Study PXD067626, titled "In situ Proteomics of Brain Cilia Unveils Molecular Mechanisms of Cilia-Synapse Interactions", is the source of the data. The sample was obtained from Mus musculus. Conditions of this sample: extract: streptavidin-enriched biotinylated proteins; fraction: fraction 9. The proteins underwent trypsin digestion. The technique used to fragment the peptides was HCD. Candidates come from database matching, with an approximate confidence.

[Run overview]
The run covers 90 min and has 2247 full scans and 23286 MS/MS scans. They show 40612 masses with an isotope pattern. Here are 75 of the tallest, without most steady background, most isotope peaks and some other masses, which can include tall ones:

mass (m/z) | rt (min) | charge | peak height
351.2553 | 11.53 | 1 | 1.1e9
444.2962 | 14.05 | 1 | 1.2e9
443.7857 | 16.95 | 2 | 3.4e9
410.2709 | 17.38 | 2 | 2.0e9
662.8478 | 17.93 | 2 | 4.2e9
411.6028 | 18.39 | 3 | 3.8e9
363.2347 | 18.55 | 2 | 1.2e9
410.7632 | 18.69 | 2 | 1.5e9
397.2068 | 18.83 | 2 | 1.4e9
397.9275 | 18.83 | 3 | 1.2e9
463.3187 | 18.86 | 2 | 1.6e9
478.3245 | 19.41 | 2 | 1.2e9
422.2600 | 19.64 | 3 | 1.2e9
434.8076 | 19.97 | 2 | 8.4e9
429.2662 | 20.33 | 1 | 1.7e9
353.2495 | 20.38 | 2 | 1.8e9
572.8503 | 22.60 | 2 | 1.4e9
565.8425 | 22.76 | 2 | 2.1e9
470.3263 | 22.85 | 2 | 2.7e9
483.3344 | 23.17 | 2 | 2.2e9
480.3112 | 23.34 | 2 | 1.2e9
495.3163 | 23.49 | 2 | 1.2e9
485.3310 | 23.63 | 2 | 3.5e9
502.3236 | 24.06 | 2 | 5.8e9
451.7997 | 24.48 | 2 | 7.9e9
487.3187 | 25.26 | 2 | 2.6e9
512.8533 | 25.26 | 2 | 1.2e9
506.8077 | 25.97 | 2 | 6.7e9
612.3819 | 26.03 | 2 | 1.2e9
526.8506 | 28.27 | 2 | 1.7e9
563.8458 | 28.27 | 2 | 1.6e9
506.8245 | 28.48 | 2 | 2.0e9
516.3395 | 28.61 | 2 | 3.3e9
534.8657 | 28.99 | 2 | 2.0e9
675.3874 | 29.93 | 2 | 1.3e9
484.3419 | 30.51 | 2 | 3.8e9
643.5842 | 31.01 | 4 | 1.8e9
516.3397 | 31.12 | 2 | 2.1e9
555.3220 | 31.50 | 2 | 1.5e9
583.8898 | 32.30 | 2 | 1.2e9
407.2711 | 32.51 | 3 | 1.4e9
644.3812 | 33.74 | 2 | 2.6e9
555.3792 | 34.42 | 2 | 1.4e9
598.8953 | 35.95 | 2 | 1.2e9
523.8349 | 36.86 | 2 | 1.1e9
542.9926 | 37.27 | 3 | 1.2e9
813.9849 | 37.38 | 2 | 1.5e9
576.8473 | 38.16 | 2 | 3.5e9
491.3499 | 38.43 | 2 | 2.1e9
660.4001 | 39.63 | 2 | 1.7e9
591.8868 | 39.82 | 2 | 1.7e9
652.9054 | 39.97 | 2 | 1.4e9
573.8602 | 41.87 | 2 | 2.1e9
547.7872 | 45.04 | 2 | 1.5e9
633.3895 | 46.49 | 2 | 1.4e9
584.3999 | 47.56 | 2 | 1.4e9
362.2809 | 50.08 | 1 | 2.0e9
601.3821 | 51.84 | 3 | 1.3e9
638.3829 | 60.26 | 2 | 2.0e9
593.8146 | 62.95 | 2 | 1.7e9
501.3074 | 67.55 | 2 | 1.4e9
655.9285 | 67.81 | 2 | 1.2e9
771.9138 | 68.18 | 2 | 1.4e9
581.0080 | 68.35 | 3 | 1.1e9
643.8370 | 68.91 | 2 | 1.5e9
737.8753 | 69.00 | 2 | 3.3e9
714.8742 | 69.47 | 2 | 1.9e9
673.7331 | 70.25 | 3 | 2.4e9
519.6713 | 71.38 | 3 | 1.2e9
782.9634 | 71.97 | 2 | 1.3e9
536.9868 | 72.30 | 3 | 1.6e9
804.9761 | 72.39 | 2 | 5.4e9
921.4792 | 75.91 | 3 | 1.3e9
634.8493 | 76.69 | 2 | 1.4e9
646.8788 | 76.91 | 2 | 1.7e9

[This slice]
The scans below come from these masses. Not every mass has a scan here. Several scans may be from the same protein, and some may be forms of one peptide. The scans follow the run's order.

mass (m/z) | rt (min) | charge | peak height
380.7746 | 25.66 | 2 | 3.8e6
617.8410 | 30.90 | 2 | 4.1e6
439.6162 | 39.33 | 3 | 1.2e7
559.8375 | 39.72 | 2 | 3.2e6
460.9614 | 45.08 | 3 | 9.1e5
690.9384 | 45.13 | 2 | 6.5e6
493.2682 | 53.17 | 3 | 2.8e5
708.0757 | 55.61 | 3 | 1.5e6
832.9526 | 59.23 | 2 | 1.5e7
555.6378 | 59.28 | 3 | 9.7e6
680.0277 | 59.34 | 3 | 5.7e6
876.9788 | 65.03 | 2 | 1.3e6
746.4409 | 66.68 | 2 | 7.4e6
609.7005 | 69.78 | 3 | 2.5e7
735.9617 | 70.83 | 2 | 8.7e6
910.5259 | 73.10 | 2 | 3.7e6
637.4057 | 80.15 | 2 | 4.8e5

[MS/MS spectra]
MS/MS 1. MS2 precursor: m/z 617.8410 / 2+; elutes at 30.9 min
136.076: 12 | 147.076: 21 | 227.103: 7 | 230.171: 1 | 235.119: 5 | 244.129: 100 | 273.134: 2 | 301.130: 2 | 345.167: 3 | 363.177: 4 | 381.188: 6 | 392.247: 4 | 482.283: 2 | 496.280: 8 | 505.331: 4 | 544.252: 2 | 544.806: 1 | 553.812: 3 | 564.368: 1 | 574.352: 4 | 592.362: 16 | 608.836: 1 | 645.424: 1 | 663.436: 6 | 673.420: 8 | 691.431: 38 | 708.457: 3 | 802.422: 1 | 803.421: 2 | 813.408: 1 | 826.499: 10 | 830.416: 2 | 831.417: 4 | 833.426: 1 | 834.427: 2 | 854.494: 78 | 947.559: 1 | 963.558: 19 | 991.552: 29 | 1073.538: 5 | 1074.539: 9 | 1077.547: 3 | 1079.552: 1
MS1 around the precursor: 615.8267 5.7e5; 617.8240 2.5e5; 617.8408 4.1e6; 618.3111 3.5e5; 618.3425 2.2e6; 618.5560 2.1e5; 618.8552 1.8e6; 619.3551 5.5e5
Peak annotations:
ion	m/z
y1	147.076
y2	244.129
y3	381.188
y4	544.252
b1	392.247
b2	505.331
b3	592.362
b4	691.431
b5	854.494
b6	991.552
b6²⁺	496.280
b7²⁺	544.806
y2-NH3	227.103
y3-H2O	363.177
b3-H2O	574.352
b4-H2O	673.420
a3	564.368
a4	663.436
a5	826.499
a6	963.558
p-H2O²⁺	608.836
int(HP)	235.119
int(YH-CO)	273.134
int(YH)	301.130
Y immonium	136.076
Top hit: (tmtpro)-SLSVYHPQ (99%)

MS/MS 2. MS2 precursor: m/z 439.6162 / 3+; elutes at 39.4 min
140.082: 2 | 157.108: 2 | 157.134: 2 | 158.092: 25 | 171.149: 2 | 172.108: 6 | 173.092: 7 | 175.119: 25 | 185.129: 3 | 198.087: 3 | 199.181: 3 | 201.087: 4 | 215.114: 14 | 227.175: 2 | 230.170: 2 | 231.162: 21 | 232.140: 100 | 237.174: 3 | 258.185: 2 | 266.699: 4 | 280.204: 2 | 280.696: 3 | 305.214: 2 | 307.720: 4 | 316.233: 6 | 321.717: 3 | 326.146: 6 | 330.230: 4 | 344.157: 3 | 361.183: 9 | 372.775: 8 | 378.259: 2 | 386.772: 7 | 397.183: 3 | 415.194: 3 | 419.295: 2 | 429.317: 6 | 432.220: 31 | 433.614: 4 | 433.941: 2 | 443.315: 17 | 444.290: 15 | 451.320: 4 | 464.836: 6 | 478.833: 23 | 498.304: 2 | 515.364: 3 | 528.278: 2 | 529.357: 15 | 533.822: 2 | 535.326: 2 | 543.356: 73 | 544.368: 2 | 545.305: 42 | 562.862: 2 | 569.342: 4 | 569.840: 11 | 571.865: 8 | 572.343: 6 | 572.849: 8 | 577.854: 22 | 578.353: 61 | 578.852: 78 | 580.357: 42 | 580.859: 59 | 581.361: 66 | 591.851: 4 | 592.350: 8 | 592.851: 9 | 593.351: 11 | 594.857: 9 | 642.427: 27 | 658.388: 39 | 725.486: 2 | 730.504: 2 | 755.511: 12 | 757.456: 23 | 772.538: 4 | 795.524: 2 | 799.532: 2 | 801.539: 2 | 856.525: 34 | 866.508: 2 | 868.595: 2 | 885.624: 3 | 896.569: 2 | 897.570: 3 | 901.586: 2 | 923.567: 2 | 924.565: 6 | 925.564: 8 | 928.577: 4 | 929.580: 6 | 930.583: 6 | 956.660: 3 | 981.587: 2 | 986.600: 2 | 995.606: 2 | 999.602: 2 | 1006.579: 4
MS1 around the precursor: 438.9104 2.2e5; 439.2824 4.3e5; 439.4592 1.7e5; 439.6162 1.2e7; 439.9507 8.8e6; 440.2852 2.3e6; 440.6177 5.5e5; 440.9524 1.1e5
Peak annotations:
ion	m/z
y1	175.119
y2	232.140
y3	361.183
y4	432.220
y5	545.305
y6	658.388
y7	757.456
y8	856.525
b1²⁺	231.162
b2²⁺	280.696
b3²⁺	330.230
b4	772.538
b4²⁺	386.772
b5	885.624
b5²⁺	443.315
b6	956.660
b6²⁺	478.833
b7²⁺	543.356
b8²⁺	571.865
y1-H2O	157.108
y1-NH3	158.092
y2-NH3	215.114
y3-NH3	344.157
y4-NH3	415.194
y5-NH3	528.278
b3-NH3	642.427
b3-NH3²⁺	321.717
b4-NH3	755.511
b4-NH3²⁺	378.259
b5-NH3	868.595
b8-H2O²⁺	562.862
p-H2O³⁺	433.614
p-NH3³⁺	433.941
int(LA-CO)	157.134
int(AE-CO)	173.092
int(LA)	185.129
int(LL-CO)	199.181
int(AE)	201.087
int(LL)	227.175
intact tag	305.214
Top hit: (tmtpro)-RVVLLAEGR (99%)

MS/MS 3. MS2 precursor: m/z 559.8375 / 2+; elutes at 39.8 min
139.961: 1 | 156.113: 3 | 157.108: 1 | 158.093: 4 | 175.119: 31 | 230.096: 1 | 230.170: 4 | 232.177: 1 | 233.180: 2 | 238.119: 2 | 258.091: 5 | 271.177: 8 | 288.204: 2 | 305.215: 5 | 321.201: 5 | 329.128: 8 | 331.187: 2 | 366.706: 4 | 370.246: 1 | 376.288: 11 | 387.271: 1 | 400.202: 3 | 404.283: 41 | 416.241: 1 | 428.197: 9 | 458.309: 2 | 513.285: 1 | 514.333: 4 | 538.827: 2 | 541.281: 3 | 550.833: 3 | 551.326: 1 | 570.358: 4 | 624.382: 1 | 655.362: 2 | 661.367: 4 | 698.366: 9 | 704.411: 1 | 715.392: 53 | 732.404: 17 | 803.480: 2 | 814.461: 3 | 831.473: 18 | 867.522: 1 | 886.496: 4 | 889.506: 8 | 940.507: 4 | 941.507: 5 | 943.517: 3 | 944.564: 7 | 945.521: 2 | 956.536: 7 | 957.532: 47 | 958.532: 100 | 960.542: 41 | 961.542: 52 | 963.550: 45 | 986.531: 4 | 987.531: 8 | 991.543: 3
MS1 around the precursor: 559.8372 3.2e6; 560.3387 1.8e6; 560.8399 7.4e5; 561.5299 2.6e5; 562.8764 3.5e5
Peak annotations:
ion	m/z
y1	175.119
y2	288.204
y3	387.271
y4	458.309
y6	715.392
b1	404.283
b3	661.367
b4	732.404
b5	831.473
b6	944.564
y1-H2O	157.108
y1-NH3	158.093
y2-NH3	271.177
y3-NH3	370.246
y6-NH3	698.366
a1	376.288
a4	704.411
a5	803.480
p-H2O²⁺	550.833
p-NH3²⁺	551.326
int(PC(cam)A)	329.128
int(PC(cam)AV)	428.197
int(PC(cam)AVL)	541.281
intact tag	305.215
Top hit: (tmtpro)-VPC(cam)AVLR (99%)

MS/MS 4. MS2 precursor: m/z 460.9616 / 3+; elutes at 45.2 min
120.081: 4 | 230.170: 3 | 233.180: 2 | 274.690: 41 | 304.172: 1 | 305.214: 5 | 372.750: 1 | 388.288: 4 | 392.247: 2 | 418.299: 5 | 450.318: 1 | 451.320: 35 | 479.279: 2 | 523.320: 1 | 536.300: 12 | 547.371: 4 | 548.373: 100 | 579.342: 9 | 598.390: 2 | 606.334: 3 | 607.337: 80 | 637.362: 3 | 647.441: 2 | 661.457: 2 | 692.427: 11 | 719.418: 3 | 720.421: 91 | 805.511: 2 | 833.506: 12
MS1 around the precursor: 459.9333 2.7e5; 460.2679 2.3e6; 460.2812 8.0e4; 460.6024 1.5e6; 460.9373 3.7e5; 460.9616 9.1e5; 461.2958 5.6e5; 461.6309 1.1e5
Peak annotations:
ion	m/z
y1	451.320
y2	548.373
y2²⁺	274.690
y3	661.457
b1	392.247
b2	479.279
b3	536.300
b4	607.337
b5	720.421
b6	833.506
a4	579.342
a5	692.427
a6	805.511
intact tag	305.214
Top hit: (tmtpro)-SSGALLPK(tmtpro) (99%)

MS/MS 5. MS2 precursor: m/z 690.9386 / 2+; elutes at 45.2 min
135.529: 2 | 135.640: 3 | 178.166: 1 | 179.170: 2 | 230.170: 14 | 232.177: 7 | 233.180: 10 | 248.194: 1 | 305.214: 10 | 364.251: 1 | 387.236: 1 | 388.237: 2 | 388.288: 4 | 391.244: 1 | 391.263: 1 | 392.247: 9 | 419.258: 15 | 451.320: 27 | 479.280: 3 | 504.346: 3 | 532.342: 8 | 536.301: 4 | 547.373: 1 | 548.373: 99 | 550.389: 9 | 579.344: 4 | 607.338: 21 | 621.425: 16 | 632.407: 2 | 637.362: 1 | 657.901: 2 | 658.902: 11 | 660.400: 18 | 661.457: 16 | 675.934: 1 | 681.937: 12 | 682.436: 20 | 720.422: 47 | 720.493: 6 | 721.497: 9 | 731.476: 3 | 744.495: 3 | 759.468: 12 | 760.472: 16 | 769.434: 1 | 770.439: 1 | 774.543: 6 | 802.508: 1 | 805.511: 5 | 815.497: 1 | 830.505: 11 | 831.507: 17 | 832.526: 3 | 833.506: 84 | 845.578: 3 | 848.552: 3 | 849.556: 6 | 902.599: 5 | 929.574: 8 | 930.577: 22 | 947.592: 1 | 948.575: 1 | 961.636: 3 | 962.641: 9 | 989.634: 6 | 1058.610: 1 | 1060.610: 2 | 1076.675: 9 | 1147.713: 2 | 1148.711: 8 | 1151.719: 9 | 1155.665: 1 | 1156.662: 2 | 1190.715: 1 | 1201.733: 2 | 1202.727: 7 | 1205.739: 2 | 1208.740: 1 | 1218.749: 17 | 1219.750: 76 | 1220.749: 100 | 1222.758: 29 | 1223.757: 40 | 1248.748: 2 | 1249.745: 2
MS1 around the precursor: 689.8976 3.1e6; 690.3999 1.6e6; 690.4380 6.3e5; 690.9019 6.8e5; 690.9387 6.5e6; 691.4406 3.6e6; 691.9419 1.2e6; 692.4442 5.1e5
Same neutral mass as scan 4, in a different charge state and at about the same time. Shared peaks include that scan's b2, b3, b4, b5, b6, y1, y2 and y3.
Peak annotations:
ion	m/z
y1	451.320
y2	548.373
y3	661.457
y4	774.543
y5	845.578
y6	902.599
y7	989.634
b1	392.247
b2	479.280
b3	536.301
b4	607.338
b5	720.422
b6	833.506
b6-H2O	815.497
a1	364.251
a4	579.344
a6	805.511
p-H2O²⁺	681.937
intact tag	305.214
p-H2O²⁺+i	682.436
Top hit: (tmtpro)-SSGALLPK(tmtpro) (99%)

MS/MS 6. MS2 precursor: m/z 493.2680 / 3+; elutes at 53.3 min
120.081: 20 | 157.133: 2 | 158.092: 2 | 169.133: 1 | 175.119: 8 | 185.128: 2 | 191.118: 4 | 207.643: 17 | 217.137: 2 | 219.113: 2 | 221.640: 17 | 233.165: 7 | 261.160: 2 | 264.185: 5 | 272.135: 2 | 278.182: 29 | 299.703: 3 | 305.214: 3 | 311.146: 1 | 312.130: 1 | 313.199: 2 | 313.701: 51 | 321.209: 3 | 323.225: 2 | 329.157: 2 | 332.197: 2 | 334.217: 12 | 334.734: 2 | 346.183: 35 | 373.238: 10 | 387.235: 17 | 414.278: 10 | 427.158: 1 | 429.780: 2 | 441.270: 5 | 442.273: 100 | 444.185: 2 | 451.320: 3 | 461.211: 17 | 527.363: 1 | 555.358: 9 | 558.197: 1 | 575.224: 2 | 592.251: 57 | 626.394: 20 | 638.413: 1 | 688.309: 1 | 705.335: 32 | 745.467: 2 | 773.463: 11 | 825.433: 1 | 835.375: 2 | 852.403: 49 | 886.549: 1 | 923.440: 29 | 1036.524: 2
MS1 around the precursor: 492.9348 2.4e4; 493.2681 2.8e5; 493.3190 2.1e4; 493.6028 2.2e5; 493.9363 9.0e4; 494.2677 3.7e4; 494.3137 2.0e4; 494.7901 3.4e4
Peak annotations:
ion	m/z
y1	175.119
y3	346.183
y4	461.211
y5	592.251
y6	705.335
y7	852.403
y8	923.440
y9	1036.524
b1	442.273
b1²⁺	221.640
b2	555.358
b2²⁺	278.182
b3	626.394
b3²⁺	313.701
b4	773.463
b4²⁺	387.235
b5	886.549
y1-NH3	158.092
y2-NH3	272.135
y3-NH3	329.157
y4-NH3	444.185
y5-NH3	575.224
y6-NH3	688.309
y7-NH3	835.375
a1	414.278
a2	527.363
a4	745.467
int(IA-CO)	157.133
int(IA)	185.128
int(AF-CO)	191.118
int(AF)	219.113
int(FI-CO)	233.165
int(FI)	261.160
int(IAF)	332.197
F immonium	120.081
intact tag	305.214
Top hit: (tmtpro)-HIAFIMDGNR (99%)

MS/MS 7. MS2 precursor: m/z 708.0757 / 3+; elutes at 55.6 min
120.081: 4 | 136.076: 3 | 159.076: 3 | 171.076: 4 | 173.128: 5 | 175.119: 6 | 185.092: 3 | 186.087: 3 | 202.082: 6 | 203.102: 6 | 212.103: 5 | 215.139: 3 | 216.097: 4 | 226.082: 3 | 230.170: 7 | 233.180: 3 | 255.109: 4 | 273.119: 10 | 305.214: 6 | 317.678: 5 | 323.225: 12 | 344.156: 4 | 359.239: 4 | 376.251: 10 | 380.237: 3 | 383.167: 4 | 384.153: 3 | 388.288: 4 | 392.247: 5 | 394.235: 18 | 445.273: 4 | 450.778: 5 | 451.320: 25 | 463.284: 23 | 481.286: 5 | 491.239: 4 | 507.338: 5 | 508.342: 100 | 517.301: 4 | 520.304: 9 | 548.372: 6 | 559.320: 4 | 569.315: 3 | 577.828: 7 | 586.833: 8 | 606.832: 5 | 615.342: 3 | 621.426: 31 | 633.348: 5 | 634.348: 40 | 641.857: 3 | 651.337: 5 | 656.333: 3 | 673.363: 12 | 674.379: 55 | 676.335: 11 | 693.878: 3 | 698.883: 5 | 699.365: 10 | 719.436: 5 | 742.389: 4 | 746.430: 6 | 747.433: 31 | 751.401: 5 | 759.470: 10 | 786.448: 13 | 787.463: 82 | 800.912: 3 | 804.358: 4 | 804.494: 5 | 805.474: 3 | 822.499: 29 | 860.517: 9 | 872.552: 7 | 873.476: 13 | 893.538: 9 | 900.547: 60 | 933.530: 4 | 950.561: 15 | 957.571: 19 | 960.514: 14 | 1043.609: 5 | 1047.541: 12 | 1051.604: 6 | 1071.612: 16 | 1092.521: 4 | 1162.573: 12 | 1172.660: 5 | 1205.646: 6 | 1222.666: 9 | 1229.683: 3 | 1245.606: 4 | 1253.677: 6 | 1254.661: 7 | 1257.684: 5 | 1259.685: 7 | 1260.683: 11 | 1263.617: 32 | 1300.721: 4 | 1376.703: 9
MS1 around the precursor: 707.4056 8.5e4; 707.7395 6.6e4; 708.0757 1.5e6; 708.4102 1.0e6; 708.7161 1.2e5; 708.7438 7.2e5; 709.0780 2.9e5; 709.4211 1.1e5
Peak annotations:
ion	m/z
y1	451.320
y2	508.342
y3	621.426
y5	822.499
y6	893.538
y7	950.561
y8	1051.604
y10	1222.666
b1	376.251
b2	463.284
b4	674.379
b5	787.463
b6	900.547
b7	957.571
b8	1071.612
b9	1172.660
b10	1229.683
b11	1300.721
y5-H2O	804.494
y5-NH3	805.474
y7-NH3	933.530
y8-H2O²⁺	517.301
y10-NH3	1205.646
b2-H2O	445.273
a5	759.470
a6	872.552
int(TG)	159.076
int(SP)	185.092
int(AN)	186.087
int(NS)	202.082
int(PN)	212.103
int(NT)	216.097
int(GNT-H2O)	255.109
int(GNT)	273.119
int(NTGA)	344.156
intact tag	305.214
Top hit: (tmtpro)-ASPNLIGNTGANSLGK(tmtpro) (99%)

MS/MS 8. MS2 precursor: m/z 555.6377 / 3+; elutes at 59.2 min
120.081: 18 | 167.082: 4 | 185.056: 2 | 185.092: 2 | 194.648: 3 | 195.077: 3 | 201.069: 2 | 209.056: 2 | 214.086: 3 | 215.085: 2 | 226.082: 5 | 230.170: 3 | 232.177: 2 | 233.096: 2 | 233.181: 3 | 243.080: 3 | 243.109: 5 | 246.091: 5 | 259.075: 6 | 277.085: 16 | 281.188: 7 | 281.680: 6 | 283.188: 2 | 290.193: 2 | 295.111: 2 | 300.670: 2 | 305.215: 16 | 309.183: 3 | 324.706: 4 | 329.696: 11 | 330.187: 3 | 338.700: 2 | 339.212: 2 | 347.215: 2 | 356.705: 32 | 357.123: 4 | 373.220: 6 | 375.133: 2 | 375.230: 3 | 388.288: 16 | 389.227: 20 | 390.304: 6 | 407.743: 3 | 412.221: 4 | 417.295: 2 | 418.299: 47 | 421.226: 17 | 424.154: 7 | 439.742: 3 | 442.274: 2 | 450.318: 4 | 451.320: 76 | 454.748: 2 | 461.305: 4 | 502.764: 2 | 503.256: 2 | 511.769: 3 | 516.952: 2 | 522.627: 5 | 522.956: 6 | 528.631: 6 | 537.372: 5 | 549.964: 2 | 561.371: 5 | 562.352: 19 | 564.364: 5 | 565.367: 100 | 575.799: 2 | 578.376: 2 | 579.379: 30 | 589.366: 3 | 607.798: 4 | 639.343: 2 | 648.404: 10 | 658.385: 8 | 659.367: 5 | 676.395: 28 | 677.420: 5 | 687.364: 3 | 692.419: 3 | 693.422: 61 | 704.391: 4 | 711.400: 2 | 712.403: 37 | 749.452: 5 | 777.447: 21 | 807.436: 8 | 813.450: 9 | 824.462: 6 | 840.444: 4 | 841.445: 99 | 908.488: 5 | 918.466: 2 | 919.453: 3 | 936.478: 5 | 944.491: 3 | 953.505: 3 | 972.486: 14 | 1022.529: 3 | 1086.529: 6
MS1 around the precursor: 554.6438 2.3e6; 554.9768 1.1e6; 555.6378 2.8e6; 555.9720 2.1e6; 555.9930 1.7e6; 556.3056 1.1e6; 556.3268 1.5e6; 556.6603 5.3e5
Peak annotations:
ion	m/z
y1	451.320
y2	579.379
y2²⁺	290.193
y3	693.422
y3²⁺	347.215
y4	824.462
y5	953.505
b1	418.299
b2	565.367
b3	712.403
b4	841.445
b5	972.486
b6	1086.529
y2-H2O	561.371
y2-NH3	562.352
y2-NH3²⁺	281.680
y3-NH3	676.395
y3-NH3²⁺	338.700
y4-NH3	807.436
y5-NH3	936.478
b3-CH4SO	648.404
b4-CH4SO	777.447
b5-CH4SO	908.488
b6-CH4SO	1022.529
a1	390.304
a2	537.372
a4	813.450
a5	944.491
p-NH3³⁺	549.964
int(NQ)	243.109
int(MN)	246.091
int(M(ox)E-H2O)	259.075
int(M(ox)E)	277.085
int(FM(ox))	295.111
int(EMN-H2O)	357.123
int(EMN)	375.133
int(FM(ox)E)	424.154
F immonium	120.081
intact tag	305.215
Top hit: (tmtpro)-LFM(ox)EMNQK(tmtpro) (99%)

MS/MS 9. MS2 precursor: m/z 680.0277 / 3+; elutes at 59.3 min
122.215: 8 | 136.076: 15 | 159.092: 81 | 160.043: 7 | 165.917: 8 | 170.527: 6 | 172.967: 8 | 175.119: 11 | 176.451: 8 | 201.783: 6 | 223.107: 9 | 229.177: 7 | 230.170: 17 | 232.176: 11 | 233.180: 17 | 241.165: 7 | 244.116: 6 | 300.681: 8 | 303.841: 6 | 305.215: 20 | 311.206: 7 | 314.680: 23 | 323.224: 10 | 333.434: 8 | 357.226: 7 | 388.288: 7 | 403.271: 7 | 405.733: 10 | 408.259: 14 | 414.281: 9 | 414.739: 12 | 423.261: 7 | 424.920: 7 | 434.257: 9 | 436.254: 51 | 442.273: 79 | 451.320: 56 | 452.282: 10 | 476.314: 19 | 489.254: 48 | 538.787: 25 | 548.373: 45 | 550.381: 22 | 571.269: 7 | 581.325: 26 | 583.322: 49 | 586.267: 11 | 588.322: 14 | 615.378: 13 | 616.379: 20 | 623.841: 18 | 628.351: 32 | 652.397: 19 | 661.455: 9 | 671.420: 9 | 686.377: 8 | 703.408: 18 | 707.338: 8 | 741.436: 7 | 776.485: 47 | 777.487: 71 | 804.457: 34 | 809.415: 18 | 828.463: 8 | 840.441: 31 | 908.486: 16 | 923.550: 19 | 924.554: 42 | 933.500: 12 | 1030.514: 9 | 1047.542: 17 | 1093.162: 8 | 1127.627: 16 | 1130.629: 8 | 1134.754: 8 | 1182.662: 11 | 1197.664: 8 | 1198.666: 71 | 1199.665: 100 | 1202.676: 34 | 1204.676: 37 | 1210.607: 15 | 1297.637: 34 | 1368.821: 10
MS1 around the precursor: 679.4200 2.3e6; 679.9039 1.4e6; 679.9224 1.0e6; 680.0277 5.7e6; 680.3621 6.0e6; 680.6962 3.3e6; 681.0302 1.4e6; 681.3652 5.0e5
Peak annotations:
ion	m/z
y1	175.119
y5	616.379
y6	703.408
y7	804.457
y8	933.500
y9	1047.542
y10	1210.607
y11	1297.637
b1	442.273
b2	628.351
b2²⁺	314.680
b3	741.436
b4	828.463
b4²⁺	414.739
y6-NH3	686.377
y9-NH3	1030.514
b4-H2O²⁺	405.733
a1	414.281
Y immonium	136.076
W immonium	159.092
intact tag	305.215
Top hit: (tmtpro)-HWISYNETSSQLLR (99%)

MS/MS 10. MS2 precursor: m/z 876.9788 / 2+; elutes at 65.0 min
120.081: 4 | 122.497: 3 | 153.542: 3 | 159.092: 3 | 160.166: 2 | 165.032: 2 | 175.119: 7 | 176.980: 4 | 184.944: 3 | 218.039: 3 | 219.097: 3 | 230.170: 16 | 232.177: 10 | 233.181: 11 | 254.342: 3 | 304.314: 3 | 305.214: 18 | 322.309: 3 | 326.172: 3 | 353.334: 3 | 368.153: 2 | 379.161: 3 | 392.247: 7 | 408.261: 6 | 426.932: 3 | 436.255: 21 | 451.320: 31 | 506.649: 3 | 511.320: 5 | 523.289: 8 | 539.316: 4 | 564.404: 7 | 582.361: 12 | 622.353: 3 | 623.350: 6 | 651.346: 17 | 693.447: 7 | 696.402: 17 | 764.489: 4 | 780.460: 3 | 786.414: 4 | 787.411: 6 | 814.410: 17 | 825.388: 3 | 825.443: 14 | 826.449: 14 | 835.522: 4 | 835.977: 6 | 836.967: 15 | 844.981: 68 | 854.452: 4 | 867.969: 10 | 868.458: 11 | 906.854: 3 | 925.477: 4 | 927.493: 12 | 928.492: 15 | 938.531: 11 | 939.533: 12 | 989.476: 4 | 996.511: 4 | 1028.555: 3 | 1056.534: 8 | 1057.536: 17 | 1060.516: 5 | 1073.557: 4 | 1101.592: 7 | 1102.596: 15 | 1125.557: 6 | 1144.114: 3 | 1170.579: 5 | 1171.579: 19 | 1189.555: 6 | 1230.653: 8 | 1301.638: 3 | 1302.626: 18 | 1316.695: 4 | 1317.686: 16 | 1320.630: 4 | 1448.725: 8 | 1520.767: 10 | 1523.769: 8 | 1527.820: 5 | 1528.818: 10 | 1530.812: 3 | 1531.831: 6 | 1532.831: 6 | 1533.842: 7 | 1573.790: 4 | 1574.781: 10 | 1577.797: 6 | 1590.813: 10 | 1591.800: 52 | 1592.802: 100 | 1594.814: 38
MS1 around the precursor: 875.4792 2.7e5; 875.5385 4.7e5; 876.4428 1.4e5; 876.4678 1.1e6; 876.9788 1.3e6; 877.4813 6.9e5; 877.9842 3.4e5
Peak annotations:
ion	m/z
y1	451.320
y2	564.404
y3	693.447
y4	764.489
y5	835.522
b1	392.247
b2	539.316
b6	989.476
b7	1060.516
b8	1189.555
b3-CH4SO	622.353
b6-CH4SO	925.477
b7-CH4SO	996.511
b8-CH4SO	1125.557
a2	511.320
p-CH4SO²⁺	844.981
p-H2O²⁺	867.969
F immonium	120.081
intact tag	305.214
Top hit: (tmtpro)-SFM(ox)TMAAEIK(tmtpro) (70%) / (tmtpro)-SFMTM(ox)AAEIK(tmtpro) (15%)
Looks chimeric with: (tmtpro)-MSQYLENMK(tmtpro), 2+, precursor 876.47. Ions: b2 523.289, y2 582.361, b3 651.346, y3 696.402, b4 814.410, y4 825.443, b5 927.493, y5 938.531, b6 1056.534, y6 1101.592, b7 1170.579

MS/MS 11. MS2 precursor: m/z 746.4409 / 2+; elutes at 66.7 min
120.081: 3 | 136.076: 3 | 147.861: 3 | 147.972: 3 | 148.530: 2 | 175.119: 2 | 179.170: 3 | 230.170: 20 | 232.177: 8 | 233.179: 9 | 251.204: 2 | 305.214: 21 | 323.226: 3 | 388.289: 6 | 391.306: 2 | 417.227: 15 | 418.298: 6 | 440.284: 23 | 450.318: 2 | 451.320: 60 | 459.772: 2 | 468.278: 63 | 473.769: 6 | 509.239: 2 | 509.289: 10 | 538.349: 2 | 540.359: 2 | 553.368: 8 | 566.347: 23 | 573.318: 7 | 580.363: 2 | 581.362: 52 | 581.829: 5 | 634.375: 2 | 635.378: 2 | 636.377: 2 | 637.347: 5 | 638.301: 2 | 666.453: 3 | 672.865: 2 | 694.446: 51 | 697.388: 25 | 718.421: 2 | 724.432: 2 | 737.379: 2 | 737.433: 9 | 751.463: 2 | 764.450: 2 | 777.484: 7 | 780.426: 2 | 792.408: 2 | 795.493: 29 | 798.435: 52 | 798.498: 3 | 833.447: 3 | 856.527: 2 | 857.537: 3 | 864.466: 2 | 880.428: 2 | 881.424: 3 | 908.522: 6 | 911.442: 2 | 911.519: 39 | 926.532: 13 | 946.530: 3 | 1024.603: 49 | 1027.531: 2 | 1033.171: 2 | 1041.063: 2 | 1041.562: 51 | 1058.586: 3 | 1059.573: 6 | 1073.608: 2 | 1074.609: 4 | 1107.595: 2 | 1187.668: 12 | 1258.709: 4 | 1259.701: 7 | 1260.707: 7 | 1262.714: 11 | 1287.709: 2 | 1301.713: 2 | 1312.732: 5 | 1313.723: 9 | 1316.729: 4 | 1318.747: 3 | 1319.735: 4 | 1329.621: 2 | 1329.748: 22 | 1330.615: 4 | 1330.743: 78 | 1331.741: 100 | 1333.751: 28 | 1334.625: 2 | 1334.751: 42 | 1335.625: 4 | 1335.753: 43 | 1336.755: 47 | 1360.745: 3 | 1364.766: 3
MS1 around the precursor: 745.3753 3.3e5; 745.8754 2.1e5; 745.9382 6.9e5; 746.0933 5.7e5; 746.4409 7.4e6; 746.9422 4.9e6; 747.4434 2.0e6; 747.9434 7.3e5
Peak annotations:
ion	m/z
y1	451.320
y2	566.347
y3	697.388
y4	798.435
y5	911.519
y6	1024.603
b1	468.278
b2	581.362
b3	694.446
b4	795.493
b5	926.532
b6	1041.562
y4-H2O	780.426
b4-H2O	777.484
b5-H2O	908.522
a1	440.284
a2	553.368
a3	666.453
p-H2O²⁺	737.433
Y immonium	136.076
intact tag	305.214
Top hit: (tmtpro)-YLLTMDK(tmtpro) (99%)

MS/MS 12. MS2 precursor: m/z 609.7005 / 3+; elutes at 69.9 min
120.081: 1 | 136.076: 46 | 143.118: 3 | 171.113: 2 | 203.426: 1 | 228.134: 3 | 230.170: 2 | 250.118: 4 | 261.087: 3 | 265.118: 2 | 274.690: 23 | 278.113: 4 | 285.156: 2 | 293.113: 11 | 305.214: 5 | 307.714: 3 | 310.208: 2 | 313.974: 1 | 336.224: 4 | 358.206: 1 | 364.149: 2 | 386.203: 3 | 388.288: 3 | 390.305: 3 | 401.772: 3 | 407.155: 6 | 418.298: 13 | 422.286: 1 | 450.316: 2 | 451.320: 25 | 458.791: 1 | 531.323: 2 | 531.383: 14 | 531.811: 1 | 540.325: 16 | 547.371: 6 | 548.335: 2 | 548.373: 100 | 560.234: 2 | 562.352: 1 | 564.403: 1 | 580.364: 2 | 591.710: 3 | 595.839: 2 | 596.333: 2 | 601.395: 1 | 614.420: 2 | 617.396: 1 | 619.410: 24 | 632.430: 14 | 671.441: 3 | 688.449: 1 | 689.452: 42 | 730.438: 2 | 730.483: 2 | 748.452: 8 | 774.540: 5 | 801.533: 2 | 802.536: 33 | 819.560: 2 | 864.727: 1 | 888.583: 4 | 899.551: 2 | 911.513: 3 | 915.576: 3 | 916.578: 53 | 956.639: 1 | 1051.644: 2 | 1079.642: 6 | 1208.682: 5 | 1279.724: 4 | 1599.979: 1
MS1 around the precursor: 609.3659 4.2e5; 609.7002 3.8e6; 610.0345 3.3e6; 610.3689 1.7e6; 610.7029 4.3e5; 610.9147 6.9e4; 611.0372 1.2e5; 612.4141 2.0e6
Peak annotations:
ion	m/z
y1	451.320
y2	548.373
y2²⁺	274.690
y3	619.410
y3²⁺	310.208
y4	748.452
y5	911.513
b1	418.298
b2	531.383
b3	632.430
b4	689.452
b5	802.536
b6	916.578
b7	1079.642
b8	1208.682
b9	1279.724
y3-H2O	601.395
y4-H2O	730.438
b3-H2O	614.420
b4-H2O	671.441
b6-NH3	899.551
a1	390.305
a5	774.540
a6	888.583
a7	1051.644
int(GL-CO)	143.118
int(GL)	171.113
int(LN)	228.134
int(NY-CO)	250.118
int(YE-CO)	265.118
int(NY)	278.113
int(GLN)	285.156
int(YE)	293.113
int(YEA)	364.149
int(TGLN)	386.203
int(NYE)	407.155
Y immonium	136.076
intact tag	305.214
Top hit: (tmtpro)-ILTGLNYEAPK(tmtpro) (99%)

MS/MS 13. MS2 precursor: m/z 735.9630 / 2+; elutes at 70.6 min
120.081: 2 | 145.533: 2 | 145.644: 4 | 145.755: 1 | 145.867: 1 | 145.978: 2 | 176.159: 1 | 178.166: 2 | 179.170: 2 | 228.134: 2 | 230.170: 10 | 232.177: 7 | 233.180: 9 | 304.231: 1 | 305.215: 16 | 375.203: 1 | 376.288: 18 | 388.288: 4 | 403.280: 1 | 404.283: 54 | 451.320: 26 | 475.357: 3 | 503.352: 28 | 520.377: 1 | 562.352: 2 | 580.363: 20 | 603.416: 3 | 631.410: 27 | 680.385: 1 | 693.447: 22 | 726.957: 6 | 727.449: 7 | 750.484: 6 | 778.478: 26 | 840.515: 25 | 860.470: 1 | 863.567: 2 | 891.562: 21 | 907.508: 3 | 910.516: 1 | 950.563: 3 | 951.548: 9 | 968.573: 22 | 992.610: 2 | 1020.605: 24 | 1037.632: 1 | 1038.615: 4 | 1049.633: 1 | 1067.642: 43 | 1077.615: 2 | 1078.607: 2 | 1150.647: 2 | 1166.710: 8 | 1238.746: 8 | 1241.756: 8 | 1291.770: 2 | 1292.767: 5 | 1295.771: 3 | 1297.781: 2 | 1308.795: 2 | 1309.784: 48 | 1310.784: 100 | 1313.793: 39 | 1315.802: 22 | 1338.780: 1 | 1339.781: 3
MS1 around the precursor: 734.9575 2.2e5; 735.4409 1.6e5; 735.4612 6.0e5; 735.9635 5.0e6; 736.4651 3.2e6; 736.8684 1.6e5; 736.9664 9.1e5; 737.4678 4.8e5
Peak annotations:
ion	m/z
y1	451.320
y2	580.363
y3	693.447
y4	840.515
y5	968.573
y6	1067.642
b1	404.283
b2	503.352
b3	631.410
b4	778.478
b5	891.562
b6	1020.605
y2-H2O	562.352
y5-H2O	950.563
y5-NH3	951.548
y6-H2O	1049.633
a1	376.288
a2	475.357
a3	603.416
a4	750.484
a5	863.567
a6	992.610
p-H2O²⁺	726.957
p-NH3²⁺	727.449
int(VQ)	228.134
int(VQF)	375.203
F immonium	120.081
intact tag	305.215
Top hit: (tmtpro)-VVQFLEK(tmtpro) (99%)

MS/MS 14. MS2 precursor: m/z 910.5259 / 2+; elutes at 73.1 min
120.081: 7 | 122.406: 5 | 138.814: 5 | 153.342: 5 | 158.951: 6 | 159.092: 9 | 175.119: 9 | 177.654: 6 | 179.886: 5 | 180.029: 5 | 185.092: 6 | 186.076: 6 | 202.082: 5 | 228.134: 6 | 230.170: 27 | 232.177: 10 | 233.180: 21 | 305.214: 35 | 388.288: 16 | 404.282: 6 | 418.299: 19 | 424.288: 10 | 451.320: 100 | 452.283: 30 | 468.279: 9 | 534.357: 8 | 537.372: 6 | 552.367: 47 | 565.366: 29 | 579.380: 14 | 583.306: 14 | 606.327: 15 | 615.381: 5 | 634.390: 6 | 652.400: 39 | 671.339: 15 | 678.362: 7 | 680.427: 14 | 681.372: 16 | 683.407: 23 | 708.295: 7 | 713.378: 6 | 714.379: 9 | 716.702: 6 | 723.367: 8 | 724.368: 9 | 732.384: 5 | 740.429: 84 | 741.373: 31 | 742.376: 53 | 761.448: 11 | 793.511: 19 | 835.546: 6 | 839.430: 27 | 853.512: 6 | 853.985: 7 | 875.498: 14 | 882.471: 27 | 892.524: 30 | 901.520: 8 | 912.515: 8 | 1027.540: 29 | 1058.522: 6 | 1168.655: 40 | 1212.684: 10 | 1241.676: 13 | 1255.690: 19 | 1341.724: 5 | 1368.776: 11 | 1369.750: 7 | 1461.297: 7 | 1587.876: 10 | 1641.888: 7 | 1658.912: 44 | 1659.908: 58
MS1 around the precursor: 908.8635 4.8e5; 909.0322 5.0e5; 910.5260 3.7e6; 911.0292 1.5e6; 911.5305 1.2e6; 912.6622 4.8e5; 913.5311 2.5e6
Peak annotations:
ion	m/z
y1	451.320
y2	579.380
y3	680.427
y4	793.511
y7	1168.655
y8	1255.690
y9	1368.776
b1	452.283
b2	565.366
b3	652.400
b5	912.515
b6	1027.540
b8	1241.676
b3-H2O	634.390
a1	424.288
a2	537.372
p-H2O²⁺	901.520
F immonium	120.081
intact tag	305.214
Top hit: (tmtpro)-FLSPYDLTQK(tmtpro) (99%)

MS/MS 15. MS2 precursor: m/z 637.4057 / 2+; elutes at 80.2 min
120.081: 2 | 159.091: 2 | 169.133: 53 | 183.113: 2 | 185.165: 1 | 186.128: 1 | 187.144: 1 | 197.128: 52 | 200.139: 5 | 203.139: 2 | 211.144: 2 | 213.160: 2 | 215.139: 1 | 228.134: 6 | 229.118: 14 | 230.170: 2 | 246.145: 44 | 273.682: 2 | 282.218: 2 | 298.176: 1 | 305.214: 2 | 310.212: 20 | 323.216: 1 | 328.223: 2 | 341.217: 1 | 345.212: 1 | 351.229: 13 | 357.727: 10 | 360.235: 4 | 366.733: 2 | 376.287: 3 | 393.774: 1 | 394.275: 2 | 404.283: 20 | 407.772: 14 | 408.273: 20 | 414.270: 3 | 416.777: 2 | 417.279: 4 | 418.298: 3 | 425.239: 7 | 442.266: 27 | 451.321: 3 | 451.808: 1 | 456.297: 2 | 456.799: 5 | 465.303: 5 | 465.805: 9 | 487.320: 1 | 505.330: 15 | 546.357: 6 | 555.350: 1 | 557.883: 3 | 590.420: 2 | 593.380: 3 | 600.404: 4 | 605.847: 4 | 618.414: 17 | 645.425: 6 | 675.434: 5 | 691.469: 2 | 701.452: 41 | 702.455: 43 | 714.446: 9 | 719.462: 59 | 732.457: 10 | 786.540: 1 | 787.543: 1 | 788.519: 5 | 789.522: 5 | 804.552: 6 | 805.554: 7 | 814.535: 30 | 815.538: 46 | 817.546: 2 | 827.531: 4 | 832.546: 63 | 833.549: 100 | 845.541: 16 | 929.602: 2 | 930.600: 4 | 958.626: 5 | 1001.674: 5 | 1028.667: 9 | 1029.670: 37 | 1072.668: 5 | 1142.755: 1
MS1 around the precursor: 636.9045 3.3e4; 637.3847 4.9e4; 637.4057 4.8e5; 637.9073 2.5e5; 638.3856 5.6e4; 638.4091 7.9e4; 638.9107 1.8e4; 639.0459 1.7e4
Peak annotations:
ion	m/z
y2	246.145
y3	345.212
y4	442.266
y5	555.350
b1	404.283
b2	505.330
b3	618.414
b4	719.462
b5	832.546
b6	929.602
b7	1028.667
y2-H2O	228.134
y2-NH3	229.118
y4-NH3	425.239
b2-H2O	487.320
b3-H2O	600.404
b4-H2O	701.452
b5-H2O	814.535
a1	376.287
a3	590.420
a4	691.469
a5	804.552
int(LPV)	310.212
int(LTL)	328.223
intact tag	305.214
Top hit: (tmtpro)-VTLTLPVLN (99%)

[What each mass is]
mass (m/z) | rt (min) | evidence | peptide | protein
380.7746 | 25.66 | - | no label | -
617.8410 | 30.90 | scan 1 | (tmtpro)-SLSVYHPQ | Ppp2r5d
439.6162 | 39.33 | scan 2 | (tmtpro)-RVVLLAEGR | Ahcyl1
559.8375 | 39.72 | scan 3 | (tmtpro)-VPC(cam)AVLR | Them6
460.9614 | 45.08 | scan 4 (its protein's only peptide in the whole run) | (tmtpro)-SSGALLPK(tmtpro) | Cox6c (rests on one peptide)
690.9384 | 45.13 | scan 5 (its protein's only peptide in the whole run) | (tmtpro)-SSGALLPK(tmtpro) | Cox6c (rests on one peptide)
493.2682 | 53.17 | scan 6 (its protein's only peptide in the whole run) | (tmtpro)-HIAFIMDGNR | Dhdds (rests on one peptide)
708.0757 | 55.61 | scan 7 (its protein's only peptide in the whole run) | (tmtpro)-ASPNLIGNTGANSLGK(tmtpro) | Mef2a (rests on one peptide)
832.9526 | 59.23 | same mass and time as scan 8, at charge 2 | (tmtpro)-LFM(ox)EMNQK(tmtpro) | Ppp2r5d
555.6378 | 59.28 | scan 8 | (tmtpro)-LFM(ox)EMNQK(tmtpro) | Ppp2r5d
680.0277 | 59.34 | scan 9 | (tmtpro)-HWISYNETSSQLLR | Them6
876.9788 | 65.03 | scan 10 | (tmtpro)-SFM(ox)TMAAEIK(tmtpro) (site uncertain) | Rab1a
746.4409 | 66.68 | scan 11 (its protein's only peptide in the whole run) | (tmtpro)-YLLTMDK(tmtpro) | Uba2 (rests on one peptide)
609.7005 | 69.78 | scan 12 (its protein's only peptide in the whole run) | (tmtpro)-ILTGLNYEAPK(tmtpro) | Nsdhl (rests on one peptide)
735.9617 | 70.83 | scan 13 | (tmtpro)-VVQFLEK(tmtpro) | Ppp2r5d (or a close relative)
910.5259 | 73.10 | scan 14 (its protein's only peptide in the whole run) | (tmtpro)-FLSPYDLTQK(tmtpro) | Mrpl16 (rests on one peptide)
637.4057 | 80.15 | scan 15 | (tmtpro)-VTLTLPVLN | Pgls

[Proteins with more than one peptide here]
- Scans 1, 8 and 13: 3 peptides of Serine/threonine-protein phosphatase 2A 56 kDa regulatory subunit (Ppp2r5d, Q7TNL5). These scans cover residues 328-335, 340-346 and 465-472 of its 595 residues. 1 of the peptides could also come from a close relative.
- Scans 3 and 9: 2 peptides of Protein THEM6 (Them6, Q80ZW2). These scans cover residues 27-33 and 183-196 of its 207 residues.